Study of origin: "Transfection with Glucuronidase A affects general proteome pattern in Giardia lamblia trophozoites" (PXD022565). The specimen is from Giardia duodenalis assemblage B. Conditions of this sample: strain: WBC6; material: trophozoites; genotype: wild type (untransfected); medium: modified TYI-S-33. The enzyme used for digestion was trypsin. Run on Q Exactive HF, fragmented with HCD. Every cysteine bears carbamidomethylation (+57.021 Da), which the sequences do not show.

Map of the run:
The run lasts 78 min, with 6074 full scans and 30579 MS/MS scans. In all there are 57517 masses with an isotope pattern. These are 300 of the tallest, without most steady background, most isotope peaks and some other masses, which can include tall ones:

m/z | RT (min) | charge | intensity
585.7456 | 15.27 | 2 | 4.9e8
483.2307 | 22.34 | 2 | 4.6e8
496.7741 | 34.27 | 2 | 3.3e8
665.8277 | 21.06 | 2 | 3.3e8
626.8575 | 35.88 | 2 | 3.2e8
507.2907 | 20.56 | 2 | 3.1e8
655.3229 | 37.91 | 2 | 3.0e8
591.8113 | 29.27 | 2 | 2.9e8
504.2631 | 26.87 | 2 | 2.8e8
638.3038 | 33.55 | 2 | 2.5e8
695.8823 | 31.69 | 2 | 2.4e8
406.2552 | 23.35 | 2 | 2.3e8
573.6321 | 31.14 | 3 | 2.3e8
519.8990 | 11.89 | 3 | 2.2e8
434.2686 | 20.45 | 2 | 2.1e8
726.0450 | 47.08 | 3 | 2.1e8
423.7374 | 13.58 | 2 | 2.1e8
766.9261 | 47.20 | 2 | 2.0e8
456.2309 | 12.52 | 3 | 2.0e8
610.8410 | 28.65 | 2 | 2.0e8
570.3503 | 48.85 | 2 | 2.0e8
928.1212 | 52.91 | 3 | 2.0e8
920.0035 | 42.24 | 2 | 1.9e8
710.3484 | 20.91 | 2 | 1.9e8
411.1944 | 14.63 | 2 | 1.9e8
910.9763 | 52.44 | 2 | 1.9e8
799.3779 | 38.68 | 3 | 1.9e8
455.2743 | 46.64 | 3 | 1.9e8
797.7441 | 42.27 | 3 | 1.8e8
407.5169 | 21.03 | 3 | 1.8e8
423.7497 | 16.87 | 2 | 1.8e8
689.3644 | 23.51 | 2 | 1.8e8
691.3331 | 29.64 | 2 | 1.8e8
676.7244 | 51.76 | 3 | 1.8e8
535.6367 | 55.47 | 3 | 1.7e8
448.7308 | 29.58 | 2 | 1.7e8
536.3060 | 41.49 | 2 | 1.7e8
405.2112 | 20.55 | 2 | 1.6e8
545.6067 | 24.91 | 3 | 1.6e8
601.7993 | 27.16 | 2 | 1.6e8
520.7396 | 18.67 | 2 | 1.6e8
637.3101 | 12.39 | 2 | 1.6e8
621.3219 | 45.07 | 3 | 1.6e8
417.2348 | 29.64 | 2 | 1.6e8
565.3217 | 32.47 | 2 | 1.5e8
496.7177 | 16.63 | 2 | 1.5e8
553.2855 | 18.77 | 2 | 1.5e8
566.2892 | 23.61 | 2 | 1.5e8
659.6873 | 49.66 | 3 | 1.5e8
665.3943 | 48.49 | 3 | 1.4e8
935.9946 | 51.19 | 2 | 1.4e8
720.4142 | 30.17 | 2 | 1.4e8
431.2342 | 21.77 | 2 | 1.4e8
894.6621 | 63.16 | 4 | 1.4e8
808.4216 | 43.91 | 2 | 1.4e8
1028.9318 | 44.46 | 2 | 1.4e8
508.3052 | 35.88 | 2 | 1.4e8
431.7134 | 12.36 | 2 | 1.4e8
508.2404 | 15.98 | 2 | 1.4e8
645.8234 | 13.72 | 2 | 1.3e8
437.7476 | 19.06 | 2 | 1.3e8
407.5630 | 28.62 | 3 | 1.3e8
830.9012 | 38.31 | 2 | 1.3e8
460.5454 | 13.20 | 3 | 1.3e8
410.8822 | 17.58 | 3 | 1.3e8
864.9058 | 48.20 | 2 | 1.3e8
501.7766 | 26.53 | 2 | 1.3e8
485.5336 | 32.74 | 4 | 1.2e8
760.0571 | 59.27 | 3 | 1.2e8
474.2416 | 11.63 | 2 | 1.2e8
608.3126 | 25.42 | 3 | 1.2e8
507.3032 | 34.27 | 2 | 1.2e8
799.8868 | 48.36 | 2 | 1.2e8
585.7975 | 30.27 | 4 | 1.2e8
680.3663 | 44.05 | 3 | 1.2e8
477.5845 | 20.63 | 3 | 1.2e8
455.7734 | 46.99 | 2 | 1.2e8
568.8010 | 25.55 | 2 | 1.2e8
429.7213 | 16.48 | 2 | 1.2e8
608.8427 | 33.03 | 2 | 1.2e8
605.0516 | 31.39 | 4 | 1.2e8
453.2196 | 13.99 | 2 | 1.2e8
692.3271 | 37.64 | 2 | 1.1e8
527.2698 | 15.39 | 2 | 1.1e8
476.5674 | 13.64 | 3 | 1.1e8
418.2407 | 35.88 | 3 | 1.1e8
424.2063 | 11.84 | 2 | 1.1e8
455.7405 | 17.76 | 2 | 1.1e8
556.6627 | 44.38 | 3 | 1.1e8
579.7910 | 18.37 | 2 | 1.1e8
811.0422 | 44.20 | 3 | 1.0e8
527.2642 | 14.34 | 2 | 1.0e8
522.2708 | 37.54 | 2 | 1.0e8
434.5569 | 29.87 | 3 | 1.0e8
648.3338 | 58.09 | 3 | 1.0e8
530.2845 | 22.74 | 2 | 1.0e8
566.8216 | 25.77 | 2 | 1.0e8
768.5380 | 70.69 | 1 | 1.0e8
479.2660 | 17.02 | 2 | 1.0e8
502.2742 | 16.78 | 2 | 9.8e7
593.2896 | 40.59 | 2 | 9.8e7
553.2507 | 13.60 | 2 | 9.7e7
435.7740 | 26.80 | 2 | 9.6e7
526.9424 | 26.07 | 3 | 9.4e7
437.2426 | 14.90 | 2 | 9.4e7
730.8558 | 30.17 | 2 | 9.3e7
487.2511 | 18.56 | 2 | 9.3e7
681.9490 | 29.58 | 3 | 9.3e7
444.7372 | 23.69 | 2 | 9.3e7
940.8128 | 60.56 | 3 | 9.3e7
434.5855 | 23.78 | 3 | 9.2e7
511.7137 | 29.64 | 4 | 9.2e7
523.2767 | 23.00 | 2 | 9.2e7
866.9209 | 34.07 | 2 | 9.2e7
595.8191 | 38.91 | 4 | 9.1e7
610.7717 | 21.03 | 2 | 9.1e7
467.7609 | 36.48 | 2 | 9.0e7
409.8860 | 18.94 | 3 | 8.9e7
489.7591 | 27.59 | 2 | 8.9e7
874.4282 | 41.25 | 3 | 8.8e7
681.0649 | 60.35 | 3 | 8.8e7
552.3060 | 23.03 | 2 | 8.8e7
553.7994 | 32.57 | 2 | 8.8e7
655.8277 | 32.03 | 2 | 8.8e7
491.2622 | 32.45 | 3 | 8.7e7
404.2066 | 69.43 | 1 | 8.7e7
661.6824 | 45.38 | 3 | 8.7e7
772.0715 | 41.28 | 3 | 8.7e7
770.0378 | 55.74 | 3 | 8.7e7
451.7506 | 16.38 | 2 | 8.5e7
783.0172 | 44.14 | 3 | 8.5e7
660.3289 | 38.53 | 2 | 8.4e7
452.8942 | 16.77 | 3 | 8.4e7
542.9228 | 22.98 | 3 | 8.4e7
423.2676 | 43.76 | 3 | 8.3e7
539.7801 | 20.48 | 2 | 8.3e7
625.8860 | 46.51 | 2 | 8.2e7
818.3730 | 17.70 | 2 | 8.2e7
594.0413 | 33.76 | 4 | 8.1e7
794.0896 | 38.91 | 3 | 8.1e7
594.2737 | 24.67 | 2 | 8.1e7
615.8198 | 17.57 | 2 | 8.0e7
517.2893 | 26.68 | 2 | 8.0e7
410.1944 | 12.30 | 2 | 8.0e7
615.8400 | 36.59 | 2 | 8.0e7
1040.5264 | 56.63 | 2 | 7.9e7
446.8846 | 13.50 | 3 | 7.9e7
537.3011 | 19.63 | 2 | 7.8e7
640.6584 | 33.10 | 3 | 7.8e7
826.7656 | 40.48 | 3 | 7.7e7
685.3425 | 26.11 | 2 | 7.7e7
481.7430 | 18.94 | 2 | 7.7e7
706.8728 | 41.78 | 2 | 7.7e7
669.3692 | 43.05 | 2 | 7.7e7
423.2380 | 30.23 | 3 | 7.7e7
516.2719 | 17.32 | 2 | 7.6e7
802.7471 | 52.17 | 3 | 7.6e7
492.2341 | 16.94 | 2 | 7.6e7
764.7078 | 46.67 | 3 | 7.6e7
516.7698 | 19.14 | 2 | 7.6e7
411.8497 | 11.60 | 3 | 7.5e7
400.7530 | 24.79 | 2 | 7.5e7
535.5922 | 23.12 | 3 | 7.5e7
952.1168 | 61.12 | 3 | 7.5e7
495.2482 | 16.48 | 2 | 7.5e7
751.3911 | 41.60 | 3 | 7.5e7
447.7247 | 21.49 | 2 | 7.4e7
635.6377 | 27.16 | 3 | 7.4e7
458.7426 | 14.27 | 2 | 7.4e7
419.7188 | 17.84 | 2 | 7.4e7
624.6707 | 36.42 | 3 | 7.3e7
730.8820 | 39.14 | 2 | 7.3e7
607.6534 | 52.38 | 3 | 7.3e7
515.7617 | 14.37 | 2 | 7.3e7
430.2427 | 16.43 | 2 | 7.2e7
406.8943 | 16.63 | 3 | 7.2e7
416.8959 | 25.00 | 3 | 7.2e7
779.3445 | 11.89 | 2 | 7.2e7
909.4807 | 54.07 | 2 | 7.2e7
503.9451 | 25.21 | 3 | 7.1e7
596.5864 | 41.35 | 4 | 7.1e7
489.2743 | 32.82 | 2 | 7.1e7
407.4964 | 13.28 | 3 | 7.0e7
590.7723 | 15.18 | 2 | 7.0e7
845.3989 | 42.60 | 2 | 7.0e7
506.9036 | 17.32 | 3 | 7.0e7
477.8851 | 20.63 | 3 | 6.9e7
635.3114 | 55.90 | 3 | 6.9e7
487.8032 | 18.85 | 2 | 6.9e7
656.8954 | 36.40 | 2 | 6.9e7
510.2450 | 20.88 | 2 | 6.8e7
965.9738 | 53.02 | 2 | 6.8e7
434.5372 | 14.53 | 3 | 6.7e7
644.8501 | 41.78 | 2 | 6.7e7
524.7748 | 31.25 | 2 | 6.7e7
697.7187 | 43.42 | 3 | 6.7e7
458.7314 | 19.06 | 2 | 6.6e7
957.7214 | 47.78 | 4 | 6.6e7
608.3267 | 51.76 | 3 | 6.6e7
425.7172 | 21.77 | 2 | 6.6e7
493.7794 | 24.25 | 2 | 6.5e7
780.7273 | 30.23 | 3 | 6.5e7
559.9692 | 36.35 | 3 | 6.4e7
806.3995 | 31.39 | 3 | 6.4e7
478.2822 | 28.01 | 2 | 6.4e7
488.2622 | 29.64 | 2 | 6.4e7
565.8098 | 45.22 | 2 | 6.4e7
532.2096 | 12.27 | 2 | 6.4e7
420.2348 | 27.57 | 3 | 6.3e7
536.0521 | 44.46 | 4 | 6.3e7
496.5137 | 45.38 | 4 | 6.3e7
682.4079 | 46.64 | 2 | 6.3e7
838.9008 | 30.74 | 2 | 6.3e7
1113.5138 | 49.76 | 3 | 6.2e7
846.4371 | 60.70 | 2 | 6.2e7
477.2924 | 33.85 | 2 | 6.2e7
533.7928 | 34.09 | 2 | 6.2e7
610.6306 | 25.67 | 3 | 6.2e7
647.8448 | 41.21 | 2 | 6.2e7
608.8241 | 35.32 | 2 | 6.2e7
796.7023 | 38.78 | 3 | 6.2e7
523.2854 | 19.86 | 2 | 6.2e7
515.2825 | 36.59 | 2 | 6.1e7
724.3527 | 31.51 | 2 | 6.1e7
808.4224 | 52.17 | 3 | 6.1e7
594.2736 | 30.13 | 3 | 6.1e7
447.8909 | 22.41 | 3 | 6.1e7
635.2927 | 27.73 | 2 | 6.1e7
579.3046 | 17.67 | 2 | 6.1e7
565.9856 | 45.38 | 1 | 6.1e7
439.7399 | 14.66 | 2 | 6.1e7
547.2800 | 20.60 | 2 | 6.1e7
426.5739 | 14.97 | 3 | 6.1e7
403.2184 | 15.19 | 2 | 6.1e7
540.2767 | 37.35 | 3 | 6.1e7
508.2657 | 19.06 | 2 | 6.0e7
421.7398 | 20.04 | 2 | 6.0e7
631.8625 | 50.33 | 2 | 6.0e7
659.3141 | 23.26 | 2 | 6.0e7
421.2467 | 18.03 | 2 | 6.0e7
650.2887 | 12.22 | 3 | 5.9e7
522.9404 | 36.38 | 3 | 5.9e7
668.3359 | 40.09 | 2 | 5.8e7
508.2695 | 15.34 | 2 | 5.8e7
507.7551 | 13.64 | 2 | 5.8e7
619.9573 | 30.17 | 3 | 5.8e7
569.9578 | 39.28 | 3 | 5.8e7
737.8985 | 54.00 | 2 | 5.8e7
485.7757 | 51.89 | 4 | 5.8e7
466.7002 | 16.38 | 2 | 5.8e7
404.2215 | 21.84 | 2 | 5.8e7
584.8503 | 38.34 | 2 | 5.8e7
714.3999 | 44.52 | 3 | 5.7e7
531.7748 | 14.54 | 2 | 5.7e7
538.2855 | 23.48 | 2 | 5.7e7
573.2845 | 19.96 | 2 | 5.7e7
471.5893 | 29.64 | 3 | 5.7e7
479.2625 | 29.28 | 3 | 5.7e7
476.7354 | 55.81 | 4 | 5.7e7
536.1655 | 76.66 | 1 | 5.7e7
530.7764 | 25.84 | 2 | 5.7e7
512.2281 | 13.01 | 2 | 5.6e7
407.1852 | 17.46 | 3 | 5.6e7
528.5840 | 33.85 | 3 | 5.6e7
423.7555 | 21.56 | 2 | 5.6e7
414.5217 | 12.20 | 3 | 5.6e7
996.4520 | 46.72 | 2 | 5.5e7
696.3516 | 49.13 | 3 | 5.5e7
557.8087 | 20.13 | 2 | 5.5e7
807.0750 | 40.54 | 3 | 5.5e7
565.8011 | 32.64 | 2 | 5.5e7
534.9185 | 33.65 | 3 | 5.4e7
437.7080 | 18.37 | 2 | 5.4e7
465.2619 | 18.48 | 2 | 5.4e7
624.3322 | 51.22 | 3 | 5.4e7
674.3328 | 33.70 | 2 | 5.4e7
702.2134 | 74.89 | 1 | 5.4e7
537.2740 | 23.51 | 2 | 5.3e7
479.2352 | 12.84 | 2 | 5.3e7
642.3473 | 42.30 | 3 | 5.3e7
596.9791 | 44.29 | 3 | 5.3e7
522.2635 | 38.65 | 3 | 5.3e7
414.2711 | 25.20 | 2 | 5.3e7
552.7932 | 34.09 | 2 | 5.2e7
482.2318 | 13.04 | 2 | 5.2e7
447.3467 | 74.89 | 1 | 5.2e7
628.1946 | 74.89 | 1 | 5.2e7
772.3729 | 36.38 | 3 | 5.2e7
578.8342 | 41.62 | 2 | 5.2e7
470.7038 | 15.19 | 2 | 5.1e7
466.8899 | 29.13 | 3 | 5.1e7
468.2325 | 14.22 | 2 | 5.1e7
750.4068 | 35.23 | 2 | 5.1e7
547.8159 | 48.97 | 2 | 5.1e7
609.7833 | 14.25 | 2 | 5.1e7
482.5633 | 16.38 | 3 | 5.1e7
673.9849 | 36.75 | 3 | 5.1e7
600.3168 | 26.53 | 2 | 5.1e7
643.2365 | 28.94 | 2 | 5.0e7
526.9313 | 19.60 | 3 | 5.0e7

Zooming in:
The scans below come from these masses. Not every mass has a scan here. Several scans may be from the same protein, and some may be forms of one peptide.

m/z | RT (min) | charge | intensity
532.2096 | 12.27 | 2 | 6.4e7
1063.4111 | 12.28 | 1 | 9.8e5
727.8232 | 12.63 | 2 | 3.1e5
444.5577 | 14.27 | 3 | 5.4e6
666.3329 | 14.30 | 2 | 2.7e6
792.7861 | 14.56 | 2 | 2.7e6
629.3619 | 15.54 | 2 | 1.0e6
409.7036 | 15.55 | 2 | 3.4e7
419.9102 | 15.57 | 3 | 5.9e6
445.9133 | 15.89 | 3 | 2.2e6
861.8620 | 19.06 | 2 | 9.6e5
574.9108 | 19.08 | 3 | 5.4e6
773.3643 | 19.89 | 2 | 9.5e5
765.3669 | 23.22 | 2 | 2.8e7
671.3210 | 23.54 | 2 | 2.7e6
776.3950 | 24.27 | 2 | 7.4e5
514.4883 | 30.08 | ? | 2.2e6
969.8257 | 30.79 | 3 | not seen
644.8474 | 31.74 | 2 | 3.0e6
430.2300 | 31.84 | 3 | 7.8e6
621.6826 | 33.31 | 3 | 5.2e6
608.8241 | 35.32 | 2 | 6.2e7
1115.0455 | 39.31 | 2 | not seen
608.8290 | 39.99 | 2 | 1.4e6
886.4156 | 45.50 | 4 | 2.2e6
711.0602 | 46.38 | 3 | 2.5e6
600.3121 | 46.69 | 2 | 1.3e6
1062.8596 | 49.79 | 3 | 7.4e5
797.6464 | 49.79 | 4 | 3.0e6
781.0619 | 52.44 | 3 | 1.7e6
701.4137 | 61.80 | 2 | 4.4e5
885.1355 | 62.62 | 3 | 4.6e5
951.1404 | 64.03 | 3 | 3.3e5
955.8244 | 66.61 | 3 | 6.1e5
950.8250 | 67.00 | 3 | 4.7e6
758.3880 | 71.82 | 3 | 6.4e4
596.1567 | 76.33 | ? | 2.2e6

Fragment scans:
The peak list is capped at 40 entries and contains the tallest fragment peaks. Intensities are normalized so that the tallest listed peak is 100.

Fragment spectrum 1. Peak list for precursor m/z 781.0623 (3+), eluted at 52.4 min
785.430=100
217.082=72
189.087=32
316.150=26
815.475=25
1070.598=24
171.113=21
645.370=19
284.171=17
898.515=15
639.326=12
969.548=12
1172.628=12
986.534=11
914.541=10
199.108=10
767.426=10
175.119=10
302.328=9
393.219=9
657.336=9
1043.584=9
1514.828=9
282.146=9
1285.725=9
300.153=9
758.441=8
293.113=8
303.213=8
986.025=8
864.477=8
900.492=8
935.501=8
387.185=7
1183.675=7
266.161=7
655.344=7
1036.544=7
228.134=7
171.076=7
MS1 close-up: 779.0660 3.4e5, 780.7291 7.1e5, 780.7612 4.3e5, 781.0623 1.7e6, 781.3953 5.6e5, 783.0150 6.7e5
Annotated peaks:
284.171  y2
785.430  y7
393.219  y7^2
898.515  y8
969.548  y9
1070.598  y10
1183.675  y11
217.082  b2
316.150  b3
387.185  b4
266.161  y2-H2O
767.426  y7-H2O
1514.828  y14-H2O
189.087  a2
171.113  VA internal
282.146  EVA-H2O internal
293.113  EY internal
300.153  EVA internal
639.326  PGTFVH internal
Candidate: SEVAEYEFTTLTAIPGTFVHK with an M+1 precursor - 90%
Source protein: Developmentally regulated GTP-binding protein 1 (QR46_0775, A0A132NYT1)

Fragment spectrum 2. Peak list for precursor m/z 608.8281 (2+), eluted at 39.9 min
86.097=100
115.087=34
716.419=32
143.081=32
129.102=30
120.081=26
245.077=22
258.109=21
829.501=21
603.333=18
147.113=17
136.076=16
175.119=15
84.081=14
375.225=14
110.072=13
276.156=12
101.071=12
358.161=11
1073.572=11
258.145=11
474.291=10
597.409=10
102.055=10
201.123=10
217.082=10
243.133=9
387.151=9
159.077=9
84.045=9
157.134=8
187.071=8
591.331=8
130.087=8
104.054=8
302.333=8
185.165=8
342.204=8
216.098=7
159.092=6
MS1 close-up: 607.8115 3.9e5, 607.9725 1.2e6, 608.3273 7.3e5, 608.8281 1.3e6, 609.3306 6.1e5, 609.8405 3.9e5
Annotated peaks:
147.113  y1
276.156  y2
375.225  y3
474.291  y4
603.333  y5
716.419  y6
829.501  y7
1073.572  y9
143.081  b2
258.109  b3
387.151  b4
129.102  y1-H2O
130.087  y1-NH3
258.145  y2-H2O
115.087  a2
159.077  AD-CO internal
187.071  AD internal
217.082  DE-CO internal
243.133  EL internal
245.077  DE internal
342.204  LEV internal
358.161  DEL internal
84.045  imm. E-H2O
84.081  imm. K-NH3
86.097  imm. L/I
102.055  imm. E
Candidate: AADELLEVVEK with an M+1 precursor - 90%

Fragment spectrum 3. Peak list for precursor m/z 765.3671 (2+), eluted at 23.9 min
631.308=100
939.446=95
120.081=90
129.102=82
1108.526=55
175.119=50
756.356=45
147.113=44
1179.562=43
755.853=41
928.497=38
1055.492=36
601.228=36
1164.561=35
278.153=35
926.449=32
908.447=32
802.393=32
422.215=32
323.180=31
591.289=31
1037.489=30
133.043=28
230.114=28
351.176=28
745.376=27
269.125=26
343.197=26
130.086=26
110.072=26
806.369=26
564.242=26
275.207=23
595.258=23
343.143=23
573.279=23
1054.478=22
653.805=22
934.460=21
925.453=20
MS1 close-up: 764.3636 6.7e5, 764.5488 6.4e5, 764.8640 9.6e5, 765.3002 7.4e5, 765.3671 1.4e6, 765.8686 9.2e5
Annotated peaks:
175.119  y1
631.308  y6
939.446  y10
1164.561  y13
269.125  b4
591.289  b8
745.376  b10
802.393  b11
573.279  b8-H2O
756.356  p-H2O^2
343.143  PMN internal
Candidate: GPGGPPGAPGGPGGPMNR - 90%
Likely also present: VGGHAAEYGAEALER (2+), giving b4 351.176, b5 422.215, y8 908.447, y9 1037.489, y10 1108.526, y11 1179.562

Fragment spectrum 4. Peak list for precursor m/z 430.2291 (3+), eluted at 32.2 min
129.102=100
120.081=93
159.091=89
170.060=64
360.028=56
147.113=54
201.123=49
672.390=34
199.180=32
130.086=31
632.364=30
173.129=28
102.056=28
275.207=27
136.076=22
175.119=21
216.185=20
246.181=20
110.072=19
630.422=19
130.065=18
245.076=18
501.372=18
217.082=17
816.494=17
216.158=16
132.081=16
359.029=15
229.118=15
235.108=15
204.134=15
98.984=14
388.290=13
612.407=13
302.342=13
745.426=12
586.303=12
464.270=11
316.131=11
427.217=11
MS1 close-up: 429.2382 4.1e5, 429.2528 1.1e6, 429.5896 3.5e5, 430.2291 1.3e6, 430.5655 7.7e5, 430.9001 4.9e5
Annotated peaks:
147.113  y1
275.207  y2
388.290  y3
501.372  y4
630.422  y5
816.494  y6
229.118  b2
129.102  y1-H2O
130.086  y1-NH3
612.407  y5-H2O
464.270  y7-H2O^2
586.303  y9-H2O^2
201.123  a2
102.056  imm. E
159.091  imm. W
Candidate: VEDEWELIKK - 99%

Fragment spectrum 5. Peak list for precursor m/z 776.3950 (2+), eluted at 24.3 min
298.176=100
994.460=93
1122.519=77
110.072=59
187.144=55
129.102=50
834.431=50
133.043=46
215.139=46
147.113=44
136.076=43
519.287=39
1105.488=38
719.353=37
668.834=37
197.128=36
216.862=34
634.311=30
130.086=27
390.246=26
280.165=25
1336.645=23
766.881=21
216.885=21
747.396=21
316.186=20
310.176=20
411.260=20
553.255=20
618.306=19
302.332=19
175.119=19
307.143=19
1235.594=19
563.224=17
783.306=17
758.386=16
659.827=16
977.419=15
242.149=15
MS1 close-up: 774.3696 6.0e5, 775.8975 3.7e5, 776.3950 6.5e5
Annotated peaks:
147.113  y1
390.246  y3
519.287  y4
634.311  y5
747.396  y6
834.431  y7
994.460  y8
1122.519  y9
1235.594  y10
618.306  y10^2
1336.645  y11
668.834  y11^2
719.353  y12^2
215.139  b2
316.186  b3
129.102  y1-H2O
130.086  y1-NH3
1105.488  y9-NH3
553.255  y9-NH3^2
659.827  y11-H2O^2
197.128  b2-H2O
298.176  b3-H2O
411.260  b4-H2O
187.144  a2
242.149  LQ internal
133.043  imm. C(cam)
Candidate: ITTLQCSLDESRK with an M+1 precursor - 99%

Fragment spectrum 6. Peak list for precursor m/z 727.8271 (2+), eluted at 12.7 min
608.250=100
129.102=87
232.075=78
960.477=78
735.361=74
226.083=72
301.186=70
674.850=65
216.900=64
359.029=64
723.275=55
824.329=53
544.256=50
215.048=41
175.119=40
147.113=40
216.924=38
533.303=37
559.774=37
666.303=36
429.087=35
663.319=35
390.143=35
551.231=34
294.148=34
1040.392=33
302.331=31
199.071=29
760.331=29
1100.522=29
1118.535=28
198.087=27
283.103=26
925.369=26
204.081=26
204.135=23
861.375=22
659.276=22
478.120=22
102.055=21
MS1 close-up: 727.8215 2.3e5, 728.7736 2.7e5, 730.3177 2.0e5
Annotated peaks:
147.113  y1
204.135  y2
301.186  y3
663.319  y12^2
129.102  y1-H2O
226.083  b3-H2O
102.055  a1
Candidate: EGGCYETTKQPGK - 50% or none of these - 50%

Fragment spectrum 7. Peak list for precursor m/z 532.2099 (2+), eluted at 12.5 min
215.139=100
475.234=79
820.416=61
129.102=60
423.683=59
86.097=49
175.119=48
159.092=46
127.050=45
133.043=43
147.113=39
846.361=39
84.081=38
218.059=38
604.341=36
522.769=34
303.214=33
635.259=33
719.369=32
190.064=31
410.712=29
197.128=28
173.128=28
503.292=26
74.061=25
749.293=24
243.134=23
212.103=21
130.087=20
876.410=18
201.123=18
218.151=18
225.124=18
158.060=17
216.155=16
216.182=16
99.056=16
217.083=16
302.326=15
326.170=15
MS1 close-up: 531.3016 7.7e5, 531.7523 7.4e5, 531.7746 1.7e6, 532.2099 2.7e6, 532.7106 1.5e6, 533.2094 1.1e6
Annotated peaks:
147.113  y1
218.151  y2
475.234  y4
635.259  y5
846.361  y7
423.683  y7^2
218.059  b2
129.102  y1-H2O
130.087  y1-NH3
201.123  y2-NH3
133.043  a1
190.064  a2
84.081  imm. K-NH3
Candidate: CGPNCPCAK - 99%
Source protein: Uncharacterized protein (QR46_1089, A0A132NXS9)
Likely also present: ELTDTAEKR (2+), giving y1 175.119, b2 243.134, y2 303.214, y4 503.292, y5 604.341, y6 719.369, y7 820.416

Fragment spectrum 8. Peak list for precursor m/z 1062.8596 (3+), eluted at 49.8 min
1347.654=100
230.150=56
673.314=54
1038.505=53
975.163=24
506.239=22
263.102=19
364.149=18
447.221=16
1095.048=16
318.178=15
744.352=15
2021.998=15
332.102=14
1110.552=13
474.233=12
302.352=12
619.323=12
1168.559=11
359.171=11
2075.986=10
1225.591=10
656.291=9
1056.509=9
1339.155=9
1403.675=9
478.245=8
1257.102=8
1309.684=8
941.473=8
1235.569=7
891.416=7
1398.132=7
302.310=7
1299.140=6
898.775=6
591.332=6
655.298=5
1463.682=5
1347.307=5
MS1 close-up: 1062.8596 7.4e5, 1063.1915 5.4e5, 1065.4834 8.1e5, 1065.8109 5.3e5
Annotated peaks:
318.178  y3
447.221  y4
673.314  y6
744.352  y7
891.416  y8
2075.986  y19
1038.505  y19^2
1095.048  y20^2
1168.559  y21^2
1225.591  y22^2
1299.140  y23^2
1347.654  y24^2
941.473  y25^3
975.163  y26^3
263.102  b2
364.149  b3
1110.552  b9
655.298  y6-H2O
656.291  y6-NH3
1339.155  y24-NH3^2
474.233  b4-H2O
1056.509  p-H2O^3
230.150  TK internal
359.171  PFN internal
506.239  PFNF internal
619.323  PFNFI internal
Candidate: FDTKPFNFIPGERPIGFTETFAPEEGNK with an M+1 precursor - 90%

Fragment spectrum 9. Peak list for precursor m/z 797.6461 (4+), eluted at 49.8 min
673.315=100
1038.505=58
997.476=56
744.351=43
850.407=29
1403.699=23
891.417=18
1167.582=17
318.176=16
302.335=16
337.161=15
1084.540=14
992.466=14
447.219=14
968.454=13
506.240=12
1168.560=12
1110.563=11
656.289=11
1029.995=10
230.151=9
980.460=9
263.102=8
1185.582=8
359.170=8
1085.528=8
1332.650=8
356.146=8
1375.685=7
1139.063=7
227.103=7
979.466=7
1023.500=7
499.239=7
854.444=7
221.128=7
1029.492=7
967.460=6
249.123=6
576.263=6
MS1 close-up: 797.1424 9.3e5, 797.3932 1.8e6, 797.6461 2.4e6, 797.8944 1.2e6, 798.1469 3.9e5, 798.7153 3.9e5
Annotated peaks:
318.176  y3
447.219  y4
576.263  y5
673.315  y6
337.161  y6^2
744.351  y7
891.417  y8
992.466  y9
1038.505  y19^2
263.102  b2
850.407  b7
997.476  b8
499.239  b8^2
1110.563  b9
656.289  y6-NH3
1029.492  y19-H2O^2
1029.995  y19-NH3^2
979.466  b8-H2O
1139.063  b20-H2O^2
221.128  FT-CO internal
227.103  PE internal
230.151  TK internal
249.123  FT internal
356.146  PEE internal
359.170  PFN internal
506.240  PFNF internal
Candidate: FDTKPFNFIPGERPIGFTETFAPEEGNK with an M+2 precursor - 90%

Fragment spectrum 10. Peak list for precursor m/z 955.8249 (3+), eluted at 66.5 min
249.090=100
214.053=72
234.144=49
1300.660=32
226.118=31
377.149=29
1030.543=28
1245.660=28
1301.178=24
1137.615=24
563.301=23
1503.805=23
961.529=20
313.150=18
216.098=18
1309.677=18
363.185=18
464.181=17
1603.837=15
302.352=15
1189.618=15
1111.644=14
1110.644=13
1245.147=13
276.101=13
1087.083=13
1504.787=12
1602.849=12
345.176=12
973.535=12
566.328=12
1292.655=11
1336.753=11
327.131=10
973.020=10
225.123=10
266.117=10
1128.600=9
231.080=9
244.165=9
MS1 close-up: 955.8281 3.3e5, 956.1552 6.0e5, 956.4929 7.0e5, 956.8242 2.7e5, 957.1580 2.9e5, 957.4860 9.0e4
Annotated peaks:
234.144  y2
363.185  y3
563.301  y5
961.529  y8
1503.805  y13
1602.849  y14
973.020  y17^2
1030.543  y18^2
1087.083  y19^2
1137.615  y20^2
1245.147  y22^2
249.090  b2
377.149  b3
464.181  b4
345.176  y3-H2O
1128.600  y20-H2O^2
1300.660  y23-NH3^2
231.080  b2-H2O
313.150  b3-CH4SO
216.098  QS internal
276.101  M[Oxidation]Q internal
1245.660  y22^2+i
Candidate: TM[Oxidation]QSQTLDQTIVSNILDRLESIESK - 99%
Source protein: Uncharacterized protein (QR46_4451, A0A132NNC1)

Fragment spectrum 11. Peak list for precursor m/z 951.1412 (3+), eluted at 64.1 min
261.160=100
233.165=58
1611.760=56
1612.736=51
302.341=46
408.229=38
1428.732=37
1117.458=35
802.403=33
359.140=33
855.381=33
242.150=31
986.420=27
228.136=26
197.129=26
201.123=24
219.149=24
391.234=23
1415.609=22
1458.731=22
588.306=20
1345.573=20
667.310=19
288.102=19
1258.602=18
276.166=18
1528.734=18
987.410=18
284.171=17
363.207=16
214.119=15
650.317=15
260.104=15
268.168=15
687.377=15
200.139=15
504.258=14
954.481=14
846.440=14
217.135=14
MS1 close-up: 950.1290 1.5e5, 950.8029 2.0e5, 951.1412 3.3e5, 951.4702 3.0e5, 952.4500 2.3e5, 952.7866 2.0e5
Annotated peaks:
284.171  y2
504.258  y4
667.310  y5
855.381  y7
986.420  y8
1117.458  y9
1415.609  y12
1611.760  y14
261.160  b2
408.229  b3
233.165  a2
268.168  PVA internal
Candidate: LFFVNLSNTTTPVANIMMGMYGYHK with an M+2 precursor - 90%

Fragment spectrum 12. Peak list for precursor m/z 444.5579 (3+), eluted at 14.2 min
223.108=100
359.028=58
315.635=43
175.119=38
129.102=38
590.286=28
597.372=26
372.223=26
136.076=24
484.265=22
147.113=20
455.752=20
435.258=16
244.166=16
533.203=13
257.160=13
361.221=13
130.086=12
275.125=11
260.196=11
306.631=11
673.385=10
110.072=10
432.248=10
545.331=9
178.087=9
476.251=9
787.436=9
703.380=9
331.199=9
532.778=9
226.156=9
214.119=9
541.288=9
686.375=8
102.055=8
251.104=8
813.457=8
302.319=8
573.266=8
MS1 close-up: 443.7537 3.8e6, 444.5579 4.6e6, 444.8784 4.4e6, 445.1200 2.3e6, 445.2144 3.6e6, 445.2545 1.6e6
Annotated peaks:
147.113  y1
372.223  y4
597.372  y6
813.457  y8
455.752  y9^2
484.265  y10^2
541.288  y11^2
251.104  b2
129.102  y1-H2O
130.086  y1-NH3
257.160  y3-H2O
532.778  y11-NH3^2
223.108  a2
102.055  imm. E
136.076  imm. Y
Candidate: SYNGPSEPKPGAK - 99%

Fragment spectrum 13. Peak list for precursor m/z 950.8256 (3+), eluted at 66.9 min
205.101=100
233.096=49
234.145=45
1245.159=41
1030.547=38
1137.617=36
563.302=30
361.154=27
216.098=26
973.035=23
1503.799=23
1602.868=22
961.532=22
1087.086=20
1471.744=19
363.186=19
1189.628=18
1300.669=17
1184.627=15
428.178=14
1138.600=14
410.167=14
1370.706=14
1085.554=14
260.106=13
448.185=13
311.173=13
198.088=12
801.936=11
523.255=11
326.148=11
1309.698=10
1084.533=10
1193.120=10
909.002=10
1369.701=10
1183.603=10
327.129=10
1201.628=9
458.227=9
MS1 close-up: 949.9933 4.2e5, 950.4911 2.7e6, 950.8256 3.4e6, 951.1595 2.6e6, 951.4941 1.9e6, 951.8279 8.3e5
Annotated peaks:
234.145  y2
363.186  y3
563.302  y5
961.532  y8
1189.628  y10
1503.799  y13
1602.868  y14
801.936  y14^2
909.002  y16^2
973.035  y17^2
1030.547  y18^2
1087.086  y19^2
1137.617  y20^2
1201.628  y21^2
1245.159  y22^2
233.096  b2
361.154  b3
448.185  b4
1193.120  y21-NH3^2
1300.669  y23-NH3^2
205.101  a2
198.088  QS-H2O internal
216.098  QS internal
260.106  MQ internal
458.227  QTLD internal
Candidate: TMQSQTLDQTIVSNILDRLESIESK with an M+1 precursor - 99%
Source protein: Uncharacterized protein (QR46_4451, A0A132NNC1)

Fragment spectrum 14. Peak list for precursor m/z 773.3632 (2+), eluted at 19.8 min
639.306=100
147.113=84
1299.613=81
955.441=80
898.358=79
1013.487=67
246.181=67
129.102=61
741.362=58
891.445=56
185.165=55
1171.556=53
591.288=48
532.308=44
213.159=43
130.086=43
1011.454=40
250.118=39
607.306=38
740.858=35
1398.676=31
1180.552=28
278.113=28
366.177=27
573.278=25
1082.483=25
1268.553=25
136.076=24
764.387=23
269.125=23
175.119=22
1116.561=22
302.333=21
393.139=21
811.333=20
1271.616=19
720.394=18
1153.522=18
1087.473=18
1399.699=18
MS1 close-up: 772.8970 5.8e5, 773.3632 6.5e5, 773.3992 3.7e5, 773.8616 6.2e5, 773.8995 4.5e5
Compared with scan 3, the neutral mass is about 15.99 Da heavier. Shared peaks include scan 3's b4, b8 and y1. Moved by the same mass: that scan's y10 to 955.441, y13 to 1180.552.
Annotated peaks:
175.119  y1
955.441  y10
1180.552  y13
639.306  y14^2
269.125  b4
366.177  b5
591.288  b8
1013.487  b14
891.445  y10-CH4SO
1116.561  y13-CH4SO
607.306  y14-CH4SO^2
573.278  b8-H2O
741.362  p-CH4SO^2
Candidate: GPGGPPGAPGGPGGPM[Oxidation]NR - 85% or none of these - 15%
Likely also present: VLAEVRDDDSAQVK (2+), giving y1 147.113, b2 213.159, y2 246.181, y5 532.308, b11 1171.556, b12 1299.613, b13 1398.676

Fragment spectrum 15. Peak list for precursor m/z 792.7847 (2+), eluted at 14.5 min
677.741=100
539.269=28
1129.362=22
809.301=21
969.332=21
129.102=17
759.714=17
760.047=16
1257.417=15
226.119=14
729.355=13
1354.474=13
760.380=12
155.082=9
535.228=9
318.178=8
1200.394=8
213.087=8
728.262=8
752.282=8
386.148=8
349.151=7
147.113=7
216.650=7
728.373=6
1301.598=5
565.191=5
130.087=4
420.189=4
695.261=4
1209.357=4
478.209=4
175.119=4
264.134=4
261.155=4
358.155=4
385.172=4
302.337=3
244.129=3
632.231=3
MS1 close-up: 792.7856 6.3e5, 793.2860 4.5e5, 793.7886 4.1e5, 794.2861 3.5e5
Annotated peaks:
147.113  y1
261.155  y2
318.178  y3
478.209  y4
535.228  y5
695.261  y6
752.282  y7
809.301  y8
969.332  y9
1129.362  y10
565.191  y10^2
1200.394  y11
1257.417  y12
1354.474  y13
677.741  y13^2
728.262  y14^2
385.172  b4
129.102  y1-H2O
130.087  y1-NH3
244.129  y2-NH3
213.087  b2-H2O
155.082  PG internal
226.119  PGA internal
386.148  PGAC internal
Candidate: [Acetyl]-STPGACCGGCGCGNK - 99%
Source protein: Uncharacterized protein (QR46_1089, A0A132NXS9)

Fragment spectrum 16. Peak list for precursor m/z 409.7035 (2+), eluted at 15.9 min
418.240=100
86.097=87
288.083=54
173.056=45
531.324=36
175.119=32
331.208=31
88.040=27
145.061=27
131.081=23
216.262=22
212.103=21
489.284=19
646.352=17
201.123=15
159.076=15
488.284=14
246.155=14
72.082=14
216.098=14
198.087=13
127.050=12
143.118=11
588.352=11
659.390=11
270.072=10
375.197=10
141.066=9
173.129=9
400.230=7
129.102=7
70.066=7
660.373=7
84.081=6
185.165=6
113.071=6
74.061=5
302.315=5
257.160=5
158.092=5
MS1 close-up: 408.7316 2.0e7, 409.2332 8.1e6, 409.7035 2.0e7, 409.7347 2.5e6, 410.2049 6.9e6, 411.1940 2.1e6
Annotated peaks:
175.119  y1
331.208  y3
418.240  y4
531.324  y5
646.352  y6
173.056  b2
288.083  b3
158.092  y1-NH3
257.160  y2-NH3
400.230  y4-H2O
270.072  b3-H2O
88.040  a1
145.061  a2
173.129  LS-CO internal
201.123  LS internal
72.082  imm. V
86.097  imm. L/I
Candidate: DGDLSGVR - 99%

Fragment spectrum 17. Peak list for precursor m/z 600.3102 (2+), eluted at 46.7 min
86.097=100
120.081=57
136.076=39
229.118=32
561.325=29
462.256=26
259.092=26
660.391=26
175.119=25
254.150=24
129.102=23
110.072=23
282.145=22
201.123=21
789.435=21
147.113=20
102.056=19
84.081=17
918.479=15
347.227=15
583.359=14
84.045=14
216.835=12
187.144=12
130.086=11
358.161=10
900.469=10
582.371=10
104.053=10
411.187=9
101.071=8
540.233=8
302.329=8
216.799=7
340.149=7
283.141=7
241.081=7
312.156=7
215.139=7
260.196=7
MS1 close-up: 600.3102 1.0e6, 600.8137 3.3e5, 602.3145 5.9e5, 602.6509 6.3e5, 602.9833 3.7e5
Annotated peaks:
147.113  y1
260.196  y2
347.227  y3
462.256  y4
561.325  y5
660.391  y6
789.435  y7
918.479  y8
282.145  b3
411.187  b4
540.233  b5
129.102  y1-H2O
130.086  y1-NH3
900.469  y8-H2O
84.045  a1
254.150  a3
201.123  SL internal
229.118  VE internal
241.081  EE-H2O internal
259.092  EE internal
340.149  VEE-H2O internal
358.161  VEE internal
84.081  imm. K-NH3
86.097  imm. L/I
101.071  imm. Q
102.056  imm. E
Candidate: [Gln->pyro-Glu]-QAVEEVVDSLK - 99%

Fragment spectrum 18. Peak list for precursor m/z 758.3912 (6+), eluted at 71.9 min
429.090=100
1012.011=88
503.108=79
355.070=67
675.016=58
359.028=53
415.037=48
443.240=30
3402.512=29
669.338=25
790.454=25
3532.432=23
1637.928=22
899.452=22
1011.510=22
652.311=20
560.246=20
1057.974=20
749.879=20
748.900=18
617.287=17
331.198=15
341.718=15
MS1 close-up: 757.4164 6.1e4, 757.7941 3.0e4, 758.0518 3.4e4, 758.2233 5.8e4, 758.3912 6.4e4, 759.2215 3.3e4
Annotated peaks: -
Candidate: unknown

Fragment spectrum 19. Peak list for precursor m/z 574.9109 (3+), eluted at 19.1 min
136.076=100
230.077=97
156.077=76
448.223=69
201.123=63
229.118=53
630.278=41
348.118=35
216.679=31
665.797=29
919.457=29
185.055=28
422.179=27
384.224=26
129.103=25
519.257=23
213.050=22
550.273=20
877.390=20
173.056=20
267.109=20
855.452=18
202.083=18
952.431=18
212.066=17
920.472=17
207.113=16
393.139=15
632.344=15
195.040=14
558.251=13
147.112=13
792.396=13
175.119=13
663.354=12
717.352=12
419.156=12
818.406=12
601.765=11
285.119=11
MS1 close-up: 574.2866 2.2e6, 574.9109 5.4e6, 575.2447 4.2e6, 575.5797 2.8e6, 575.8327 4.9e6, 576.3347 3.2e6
Annotated peaks:
156.077  y1
285.119  y2
422.179  y3
550.273  y4
663.354  y5
792.396  y6
952.431  y7
558.251  y8^2
601.765  y9^2
630.278  y10^2
665.797  y11^2
230.077  b2
393.139  b3
267.109  y2-H2O
212.066  b2-H2O
213.050  b2-NH3
202.083  a2
136.076  imm. Y
Candidate: DNYAGSYCEIKHEH - 99%
Likely also present: VETGELAPGM[Oxidation]K (2+), giving y1 147.112, b2 229.118, y4 448.223, y5 519.257, y6 632.344, y8 818.406, y9 919.457

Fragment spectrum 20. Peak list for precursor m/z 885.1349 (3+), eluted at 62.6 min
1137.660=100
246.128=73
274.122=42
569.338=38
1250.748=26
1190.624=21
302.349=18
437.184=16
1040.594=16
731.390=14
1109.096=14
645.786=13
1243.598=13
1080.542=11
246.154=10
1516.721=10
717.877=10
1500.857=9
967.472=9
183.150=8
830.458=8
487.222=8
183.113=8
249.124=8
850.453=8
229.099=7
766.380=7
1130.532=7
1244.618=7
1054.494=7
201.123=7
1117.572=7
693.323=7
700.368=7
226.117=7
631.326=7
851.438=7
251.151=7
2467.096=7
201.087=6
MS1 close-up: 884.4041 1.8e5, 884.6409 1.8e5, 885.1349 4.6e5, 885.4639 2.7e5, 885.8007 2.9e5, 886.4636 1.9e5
Annotated peaks:
246.154  y2
830.458  y8
1040.594  y10
1137.660  y11
569.338  y11^2
1250.748  y12
1109.096  y21^2
1190.624  y22^2
274.122  b2
437.184  b3
645.786  b11^2
1516.721  b13
693.323  b12-H2O^2
246.128  a2
201.087  EA internal
251.151  HI internal
Candidate: CLYTEMNAAVHILPPLVGIVSEAR - 90%
Source protein: Intraflagellar transport protein 56 (QR46_4629, A0A132NN03)

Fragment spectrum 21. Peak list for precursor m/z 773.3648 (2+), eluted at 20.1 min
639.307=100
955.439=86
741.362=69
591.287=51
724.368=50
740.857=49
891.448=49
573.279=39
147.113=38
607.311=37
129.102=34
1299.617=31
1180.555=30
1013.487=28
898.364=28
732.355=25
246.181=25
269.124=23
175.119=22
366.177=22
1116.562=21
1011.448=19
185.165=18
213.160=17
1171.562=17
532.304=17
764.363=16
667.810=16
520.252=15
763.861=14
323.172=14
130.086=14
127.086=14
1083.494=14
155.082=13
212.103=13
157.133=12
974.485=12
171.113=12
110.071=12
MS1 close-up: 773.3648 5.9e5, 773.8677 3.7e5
Same precursor as scan 14 and at about the same time. Recurring here: scan 14's b4, b5, b8, b14, y1, y10, y13 and y14^2.
Annotated peaks:
175.119  y1
955.439  y10
1083.494  y12
1180.555  y13
639.307  y14^2
667.810  y15^2
155.082  b2
212.103  b3
269.124  b4
366.177  b5
520.252  b7
591.287  b8
1013.487  b14
573.279  b8-H2O
127.086  a2
741.362  p-CH4SO^2
764.363  p-H2O^2
323.172  PPGA internal
Candidate: GPGGPPGAPGGPGGPM[Oxidation]NR - 90%

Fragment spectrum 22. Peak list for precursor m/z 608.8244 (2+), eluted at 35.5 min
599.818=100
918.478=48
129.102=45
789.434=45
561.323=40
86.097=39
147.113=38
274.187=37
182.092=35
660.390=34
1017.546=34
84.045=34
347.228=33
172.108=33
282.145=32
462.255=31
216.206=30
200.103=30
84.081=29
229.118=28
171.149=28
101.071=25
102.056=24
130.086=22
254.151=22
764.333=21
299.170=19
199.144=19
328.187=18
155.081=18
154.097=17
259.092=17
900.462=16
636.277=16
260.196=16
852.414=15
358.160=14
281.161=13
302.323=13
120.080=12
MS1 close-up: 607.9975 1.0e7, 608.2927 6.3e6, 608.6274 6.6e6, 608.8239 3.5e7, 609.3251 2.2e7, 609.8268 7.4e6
Compared with scan 17, the neutral mass is about 17.03 Da heavier. Recurring here: that scan's y1, y2, y3, y4, y5, y6, y7 and y8. Shifted by that mass: that scan's b3 to 299.170.
Annotated peaks:
147.113  y1
260.196  y2
347.228  y3
462.255  y4
561.323  y5
660.390  y6
789.434  y7
918.478  y8
1017.546  y9
200.103  b2
299.170  b3
129.102  y1-H2O
130.086  y1-NH3
900.462  y8-H2O
182.092  b2-H2O
282.145  b3-NH3
852.414  b8-H2O
101.071  a1
172.108  a2
599.818  p-H2O^2
171.149  VV-CO internal
199.144  VV internal
229.118  VE internal
259.092  EE internal
328.187  EVV internal
358.160  VEE internal
84.045  imm. E-H2O
84.081  imm. K-NH3
86.097  imm. L/I
102.056  imm. E
Candidate: QAVEEVVDSLK - 99%

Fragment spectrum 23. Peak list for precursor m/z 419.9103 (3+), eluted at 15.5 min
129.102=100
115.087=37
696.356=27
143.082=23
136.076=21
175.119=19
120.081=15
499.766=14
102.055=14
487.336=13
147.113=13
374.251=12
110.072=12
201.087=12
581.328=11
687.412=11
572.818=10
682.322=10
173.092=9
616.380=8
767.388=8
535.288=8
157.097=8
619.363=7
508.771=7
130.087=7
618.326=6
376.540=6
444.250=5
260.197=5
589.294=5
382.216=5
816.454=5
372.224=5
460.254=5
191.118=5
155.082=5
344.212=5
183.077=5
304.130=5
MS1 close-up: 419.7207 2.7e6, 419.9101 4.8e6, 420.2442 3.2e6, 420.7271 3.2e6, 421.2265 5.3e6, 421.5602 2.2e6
Annotated peaks:
175.119  y1
374.251  y3
487.336  y4
616.380  y5
687.412  y6
344.212  y6^2
816.454  y7
444.250  y8^2
508.771  y9^2
572.818  y10^2
382.216  y10^3
499.766  y9-H2O^2
102.055  imm. E
Candidate: LKEAEAELAKR - 99%
Source protein: Uncharacterized protein (QR46_4451, A0A132NNC1)

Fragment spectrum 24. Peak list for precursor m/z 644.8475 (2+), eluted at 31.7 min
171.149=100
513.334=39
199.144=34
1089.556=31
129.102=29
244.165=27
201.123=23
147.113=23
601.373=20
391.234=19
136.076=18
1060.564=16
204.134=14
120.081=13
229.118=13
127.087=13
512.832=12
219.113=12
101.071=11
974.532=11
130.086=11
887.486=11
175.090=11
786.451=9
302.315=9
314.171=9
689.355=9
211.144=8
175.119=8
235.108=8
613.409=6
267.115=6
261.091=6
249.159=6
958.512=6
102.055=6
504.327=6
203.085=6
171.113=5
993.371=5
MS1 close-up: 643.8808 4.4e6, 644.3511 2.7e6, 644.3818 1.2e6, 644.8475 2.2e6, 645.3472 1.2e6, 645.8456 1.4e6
Annotated peaks:
147.113  y1
244.165  y2
391.234  y3
601.373  y5
786.451  y7
974.532  y9
1089.556  y10
199.144  b2
314.171  b3
129.102  y1-H2O
130.086  y1-NH3
171.149  a2
211.144  PI internal
120.081  imm. F
Candidate: VVDSTANPIFPK with an M+1 precursor - 90%

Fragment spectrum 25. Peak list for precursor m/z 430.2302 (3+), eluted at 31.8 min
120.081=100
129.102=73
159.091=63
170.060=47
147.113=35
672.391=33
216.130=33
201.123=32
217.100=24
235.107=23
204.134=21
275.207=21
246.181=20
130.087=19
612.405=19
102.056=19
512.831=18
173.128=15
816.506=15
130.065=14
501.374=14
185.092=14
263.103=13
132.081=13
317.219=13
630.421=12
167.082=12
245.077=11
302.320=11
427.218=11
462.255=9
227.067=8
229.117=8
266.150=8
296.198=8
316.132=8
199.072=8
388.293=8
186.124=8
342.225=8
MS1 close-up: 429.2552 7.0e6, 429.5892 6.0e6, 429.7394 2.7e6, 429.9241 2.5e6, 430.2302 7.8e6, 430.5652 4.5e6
The same precursor as scan 4 and at about the same time. Shared peaks include that scan's b2, y1, y2, y3, y4, y5 and y6.
Annotated peaks:
147.113  y1
275.207  y2
388.293  y3
501.374  y4
630.421  y5
816.506  y6
229.117  b2
129.102  y1-H2O
130.087  y1-NH3
612.405  y5-H2O
201.123  a2
102.056  imm. E
159.091  imm. W
Candidate: VEDEWELIKK - 99%

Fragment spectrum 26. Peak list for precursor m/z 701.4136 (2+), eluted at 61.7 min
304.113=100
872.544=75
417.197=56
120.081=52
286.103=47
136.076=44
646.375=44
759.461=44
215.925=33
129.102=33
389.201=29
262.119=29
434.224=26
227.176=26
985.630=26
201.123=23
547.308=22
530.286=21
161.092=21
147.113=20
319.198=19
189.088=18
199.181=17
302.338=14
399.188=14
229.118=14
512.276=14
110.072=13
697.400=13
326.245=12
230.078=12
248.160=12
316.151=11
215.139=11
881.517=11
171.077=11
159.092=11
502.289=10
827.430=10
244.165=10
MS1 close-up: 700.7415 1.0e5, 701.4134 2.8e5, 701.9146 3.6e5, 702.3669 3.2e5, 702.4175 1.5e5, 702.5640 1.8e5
Annotated peaks:
147.113  y1
248.160  y2
319.198  y3
434.224  y4
547.308  y5
646.375  y6
759.461  y7
872.544  y8
985.630  y9
189.088  b2
304.113  b3
417.197  b4
530.286  b5
129.102  y1-H2O
171.077  b2-H2O
286.103  b3-H2O
399.188  b4-H2O
512.276  b5-H2O
161.092  a2
389.201  a4
502.289  a5
199.181  LI-CO internal
201.123  DL-CO internal
227.176  LI internal
229.118  DL internal
316.151  SDL internal
326.245  LIV internal
Candidate: TSDLILIVLDATK - 99%
Source protein: Developmentally regulated GTP-binding protein 1 (QR46_0775, A0A132NYT1)

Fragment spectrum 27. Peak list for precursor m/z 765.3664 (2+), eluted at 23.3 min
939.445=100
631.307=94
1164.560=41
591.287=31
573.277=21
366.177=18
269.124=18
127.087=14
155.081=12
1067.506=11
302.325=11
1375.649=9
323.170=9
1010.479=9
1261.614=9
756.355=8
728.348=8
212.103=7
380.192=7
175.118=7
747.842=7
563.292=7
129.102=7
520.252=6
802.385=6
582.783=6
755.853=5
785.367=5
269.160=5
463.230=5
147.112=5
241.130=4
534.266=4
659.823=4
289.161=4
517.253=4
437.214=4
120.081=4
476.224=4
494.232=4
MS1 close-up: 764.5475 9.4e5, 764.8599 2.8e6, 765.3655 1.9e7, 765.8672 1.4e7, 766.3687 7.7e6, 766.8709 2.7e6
The same precursor as scan 3. Shared peaks include scan 3's b4, b8, b11, y1, y6, y10 and y13.
Annotated peaks:
175.118  y1
289.161  y2
517.253  y4
631.307  y6
728.348  y7
785.367  y8
939.445  y10
1010.479  y11
1067.506  y12
534.266  y12^2
1164.560  y13
582.783  y13^2
1261.614  y14
659.823  y15^2
1375.649  y16
155.081  b2
212.103  b3
269.124  b4
366.177  b5
463.230  b6
520.252  b7
591.287  b8
802.385  b11
573.277  b8-H2O
127.087  a2
241.130  a4
563.292  a8
756.355  p-H2O^2
323.170  PPGA internal
380.192  PGAPG internal
437.214  PGAPGG internal
Candidate: GPGGPPGAPGGPGGPMNR - 99%

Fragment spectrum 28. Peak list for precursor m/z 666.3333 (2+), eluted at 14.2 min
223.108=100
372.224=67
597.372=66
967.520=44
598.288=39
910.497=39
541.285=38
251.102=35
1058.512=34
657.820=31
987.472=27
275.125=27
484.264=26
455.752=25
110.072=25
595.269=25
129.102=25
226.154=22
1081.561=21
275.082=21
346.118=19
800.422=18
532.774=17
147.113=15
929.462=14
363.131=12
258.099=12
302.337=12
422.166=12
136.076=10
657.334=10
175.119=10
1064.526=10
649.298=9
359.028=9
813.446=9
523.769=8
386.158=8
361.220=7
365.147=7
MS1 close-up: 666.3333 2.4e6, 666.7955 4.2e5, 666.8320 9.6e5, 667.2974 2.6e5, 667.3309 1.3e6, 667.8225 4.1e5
The same neutral mass as scan 12, at another charge and at about the same time. Recurring here: scan 12's b2, y1, y4, y6, y8, y9^2, y10^2 and y11^2.
Annotated peaks:
147.113  y1
372.224  y4
597.372  y6
813.446  y8
910.497  y9
455.752  y9^2
967.520  y10
484.264  y10^2
1081.561  y11
541.285  y11^2
251.102  b2
365.147  b3
422.166  b4
129.102  y1-H2O
1064.526  y11-NH3
532.774  y11-NH3^2
223.108  a2
657.820  p-NH3^2
226.154  PK internal
136.076  imm. Y
Candidate: SYNGPSEPKPGAK - 99%

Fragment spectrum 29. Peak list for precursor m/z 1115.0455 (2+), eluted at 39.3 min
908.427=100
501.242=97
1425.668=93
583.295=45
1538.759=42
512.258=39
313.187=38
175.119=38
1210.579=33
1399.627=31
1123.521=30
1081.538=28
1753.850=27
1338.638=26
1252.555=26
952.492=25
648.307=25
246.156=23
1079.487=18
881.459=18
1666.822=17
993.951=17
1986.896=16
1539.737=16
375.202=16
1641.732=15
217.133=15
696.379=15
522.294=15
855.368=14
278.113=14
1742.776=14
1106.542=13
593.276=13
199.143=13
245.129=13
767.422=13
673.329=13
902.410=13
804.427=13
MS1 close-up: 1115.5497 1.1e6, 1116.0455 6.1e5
Annotated peaks:
175.119  y1
246.156  y2
375.202  y3
512.258  y4
583.295  y5
696.379  y6
767.422  y7
881.459  y8
952.492  y9
1081.538  y10
1210.579  y11
1338.638  y12
1425.668  y13
1538.759  y14
1666.822  y15
1753.850  y16
199.143  b2
313.187  b3
804.427  b7
673.329  b6-H2O
1106.542  p-NH3^2
278.113  NY internal
Candidate: VVNYSQLSQEEANALAHEAR - 99%

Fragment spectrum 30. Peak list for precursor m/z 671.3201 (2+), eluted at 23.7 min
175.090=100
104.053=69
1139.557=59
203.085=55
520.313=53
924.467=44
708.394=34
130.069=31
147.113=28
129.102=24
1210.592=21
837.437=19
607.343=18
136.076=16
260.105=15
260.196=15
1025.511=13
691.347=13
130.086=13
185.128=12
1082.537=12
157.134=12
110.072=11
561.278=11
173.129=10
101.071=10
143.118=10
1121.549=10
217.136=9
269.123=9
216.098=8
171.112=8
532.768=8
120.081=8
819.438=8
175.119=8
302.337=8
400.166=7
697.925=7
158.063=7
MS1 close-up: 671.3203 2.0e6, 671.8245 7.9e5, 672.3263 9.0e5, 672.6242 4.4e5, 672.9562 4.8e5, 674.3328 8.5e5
Annotated peaks:
147.113  y1
260.196  y2
520.313  y4
607.343  y5
708.394  y6
837.437  y7
924.467  y8
1025.511  y9
1082.537  y10
1139.557  y11
1210.592  y12
203.085  b2
260.105  b3
129.102  y1-H2O
130.086  y1-NH3
532.768  y10-H2O^2
1121.549  y11-H2O
561.278  y11-H2O^2
400.166  b5-H2O
175.090  a2
216.098  GGT internal
104.053  imm. M
136.076  imm. Y
Candidate: MAGGTSETSPYLK - 99%

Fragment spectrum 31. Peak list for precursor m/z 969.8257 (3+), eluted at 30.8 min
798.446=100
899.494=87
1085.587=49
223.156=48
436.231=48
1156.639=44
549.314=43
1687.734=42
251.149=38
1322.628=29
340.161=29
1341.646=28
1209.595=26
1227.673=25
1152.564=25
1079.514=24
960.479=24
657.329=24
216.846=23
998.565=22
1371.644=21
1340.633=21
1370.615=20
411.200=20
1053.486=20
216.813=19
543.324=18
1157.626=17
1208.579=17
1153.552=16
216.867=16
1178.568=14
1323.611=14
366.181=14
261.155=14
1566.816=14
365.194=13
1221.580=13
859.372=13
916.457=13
Annotated peaks:
543.324  y5
798.446  y8
899.494  y9
998.565  y10
1085.587  y11
1156.639  y12
1227.673  y13
1566.816  y16
1053.486  b10
1152.564  b11
1340.633  b13
1221.580  b12-H2O
1322.628  b13-H2O
1323.611  b13-NH3
223.156  LH-CO internal
251.149  LH internal
340.161  PNQ internal
411.200  PNQA internal
1341.646  b13+i
Candidate: EQLHATSTGQVSTPNQAASVTPSAPLSAR with an M+1 precursor - 90%

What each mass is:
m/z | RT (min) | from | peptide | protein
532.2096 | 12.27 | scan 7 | CGPNCPCAK | Uncharacterized protein (A0A132NXS9)
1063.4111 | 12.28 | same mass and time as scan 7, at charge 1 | CGPNCPCAK | Uncharacterized protein (A0A132NXS9)
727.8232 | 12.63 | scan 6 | EGGCYETTKQPGK (only a guess) | -
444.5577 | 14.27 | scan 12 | SYNGPSEPKPGAK | -
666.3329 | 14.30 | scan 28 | SYNGPSEPKPGAK | -
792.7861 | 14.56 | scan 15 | [Acetyl]-STPGACCGGCGCGNK | Uncharacterized protein (A0A132NXS9)
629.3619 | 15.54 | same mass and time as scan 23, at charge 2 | LKEAEAELAKR | Uncharacterized protein (A0A132NNC1)
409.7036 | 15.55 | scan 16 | DGDLSGVR | -
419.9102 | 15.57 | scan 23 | LKEAEAELAKR | Uncharacterized protein (A0A132NNC1)
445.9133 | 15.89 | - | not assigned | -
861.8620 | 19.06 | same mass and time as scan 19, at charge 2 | DNYAGSYCEIKHEH | -
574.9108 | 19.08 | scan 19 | DNYAGSYCEIKHEH | -
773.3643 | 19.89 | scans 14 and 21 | GPGGPPGAPGGPGGPM[Oxidation]NR | -
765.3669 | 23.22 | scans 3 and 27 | GPGGPPGAPGGPGGPMNR | -
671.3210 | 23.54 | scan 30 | MAGGTSETSPYLK | -
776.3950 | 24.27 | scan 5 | ITTLQCSLDESRK with an M+1 precursor | -
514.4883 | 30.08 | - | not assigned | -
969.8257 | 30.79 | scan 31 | EQLHATSTGQVSTPNQAASVTPSAPLSAR with an M+1 precursor | -
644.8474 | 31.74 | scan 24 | VVDSTANPIFPK with an M+1 precursor | -
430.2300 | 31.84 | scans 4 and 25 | VEDEWELIKK | -
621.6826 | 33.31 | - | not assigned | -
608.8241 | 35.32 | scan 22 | QAVEEVVDSLK | -
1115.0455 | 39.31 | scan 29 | VVNYSQLSQEEANALAHEAR | -
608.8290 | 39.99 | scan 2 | AADELLEVVEK with an M+1 precursor | -
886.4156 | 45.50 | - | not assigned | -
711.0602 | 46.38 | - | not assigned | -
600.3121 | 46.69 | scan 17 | [Gln->pyro-Glu]-QAVEEVVDSLK | -
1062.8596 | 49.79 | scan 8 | FDTKPFNFIPGERPIGFTETFAPEEGNK with an M+1 precursor | -
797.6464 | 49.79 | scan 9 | FDTKPFNFIPGERPIGFTETFAPEEGNK with an M+2 precursor | -
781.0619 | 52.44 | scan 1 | SEVAEYEFTTLTAIPGTFVHK with an M+1 precursor | Developmentally regulated GTP-binding protein 1 (A0A132NYT1)
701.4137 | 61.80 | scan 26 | TSDLILIVLDATK | Developmentally regulated GTP-binding protein 1 (A0A132NYT1)
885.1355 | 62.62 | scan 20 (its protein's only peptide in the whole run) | CLYTEMNAAVHILPPLVGIVSEAR | Intraflagellar transport protein 56 (A0A132NN03) (rests on one peptide)
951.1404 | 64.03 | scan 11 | LFFVNLSNTTTPVANIMMGMYGYHK with an M+2 precursor | -
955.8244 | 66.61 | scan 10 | TM[Oxidation]QSQTLDQTIVSNILDRLESIESK | Uncharacterized protein (A0A132NNC1)
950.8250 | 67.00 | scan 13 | TMQSQTLDQTIVSNILDRLESIESK with an M+1 precursor | Uncharacterized protein (A0A132NNC1)
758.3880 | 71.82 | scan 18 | not assigned | -
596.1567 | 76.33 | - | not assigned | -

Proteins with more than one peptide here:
- Scans 1 and 26: 2 peptides of Developmentally regulated GTP-binding protein 1 (QR46_0775, A0A132NYT1). These scans cover residues 88-108 and 140-152 of its 373 residues.
- Scans 7 and 15: 2 peptides of Uncharacterized protein (QR46_1089, A0A132NXS9). These scans cover residues 2-16 and 52-60 of its 62 residues.
- Scans 10, 13 and 23: 2 peptides of Uncharacterized protein (QR46_4451, A0A132NNC1). These scans cover residues 80-104 and 130-140 of its 293 residues.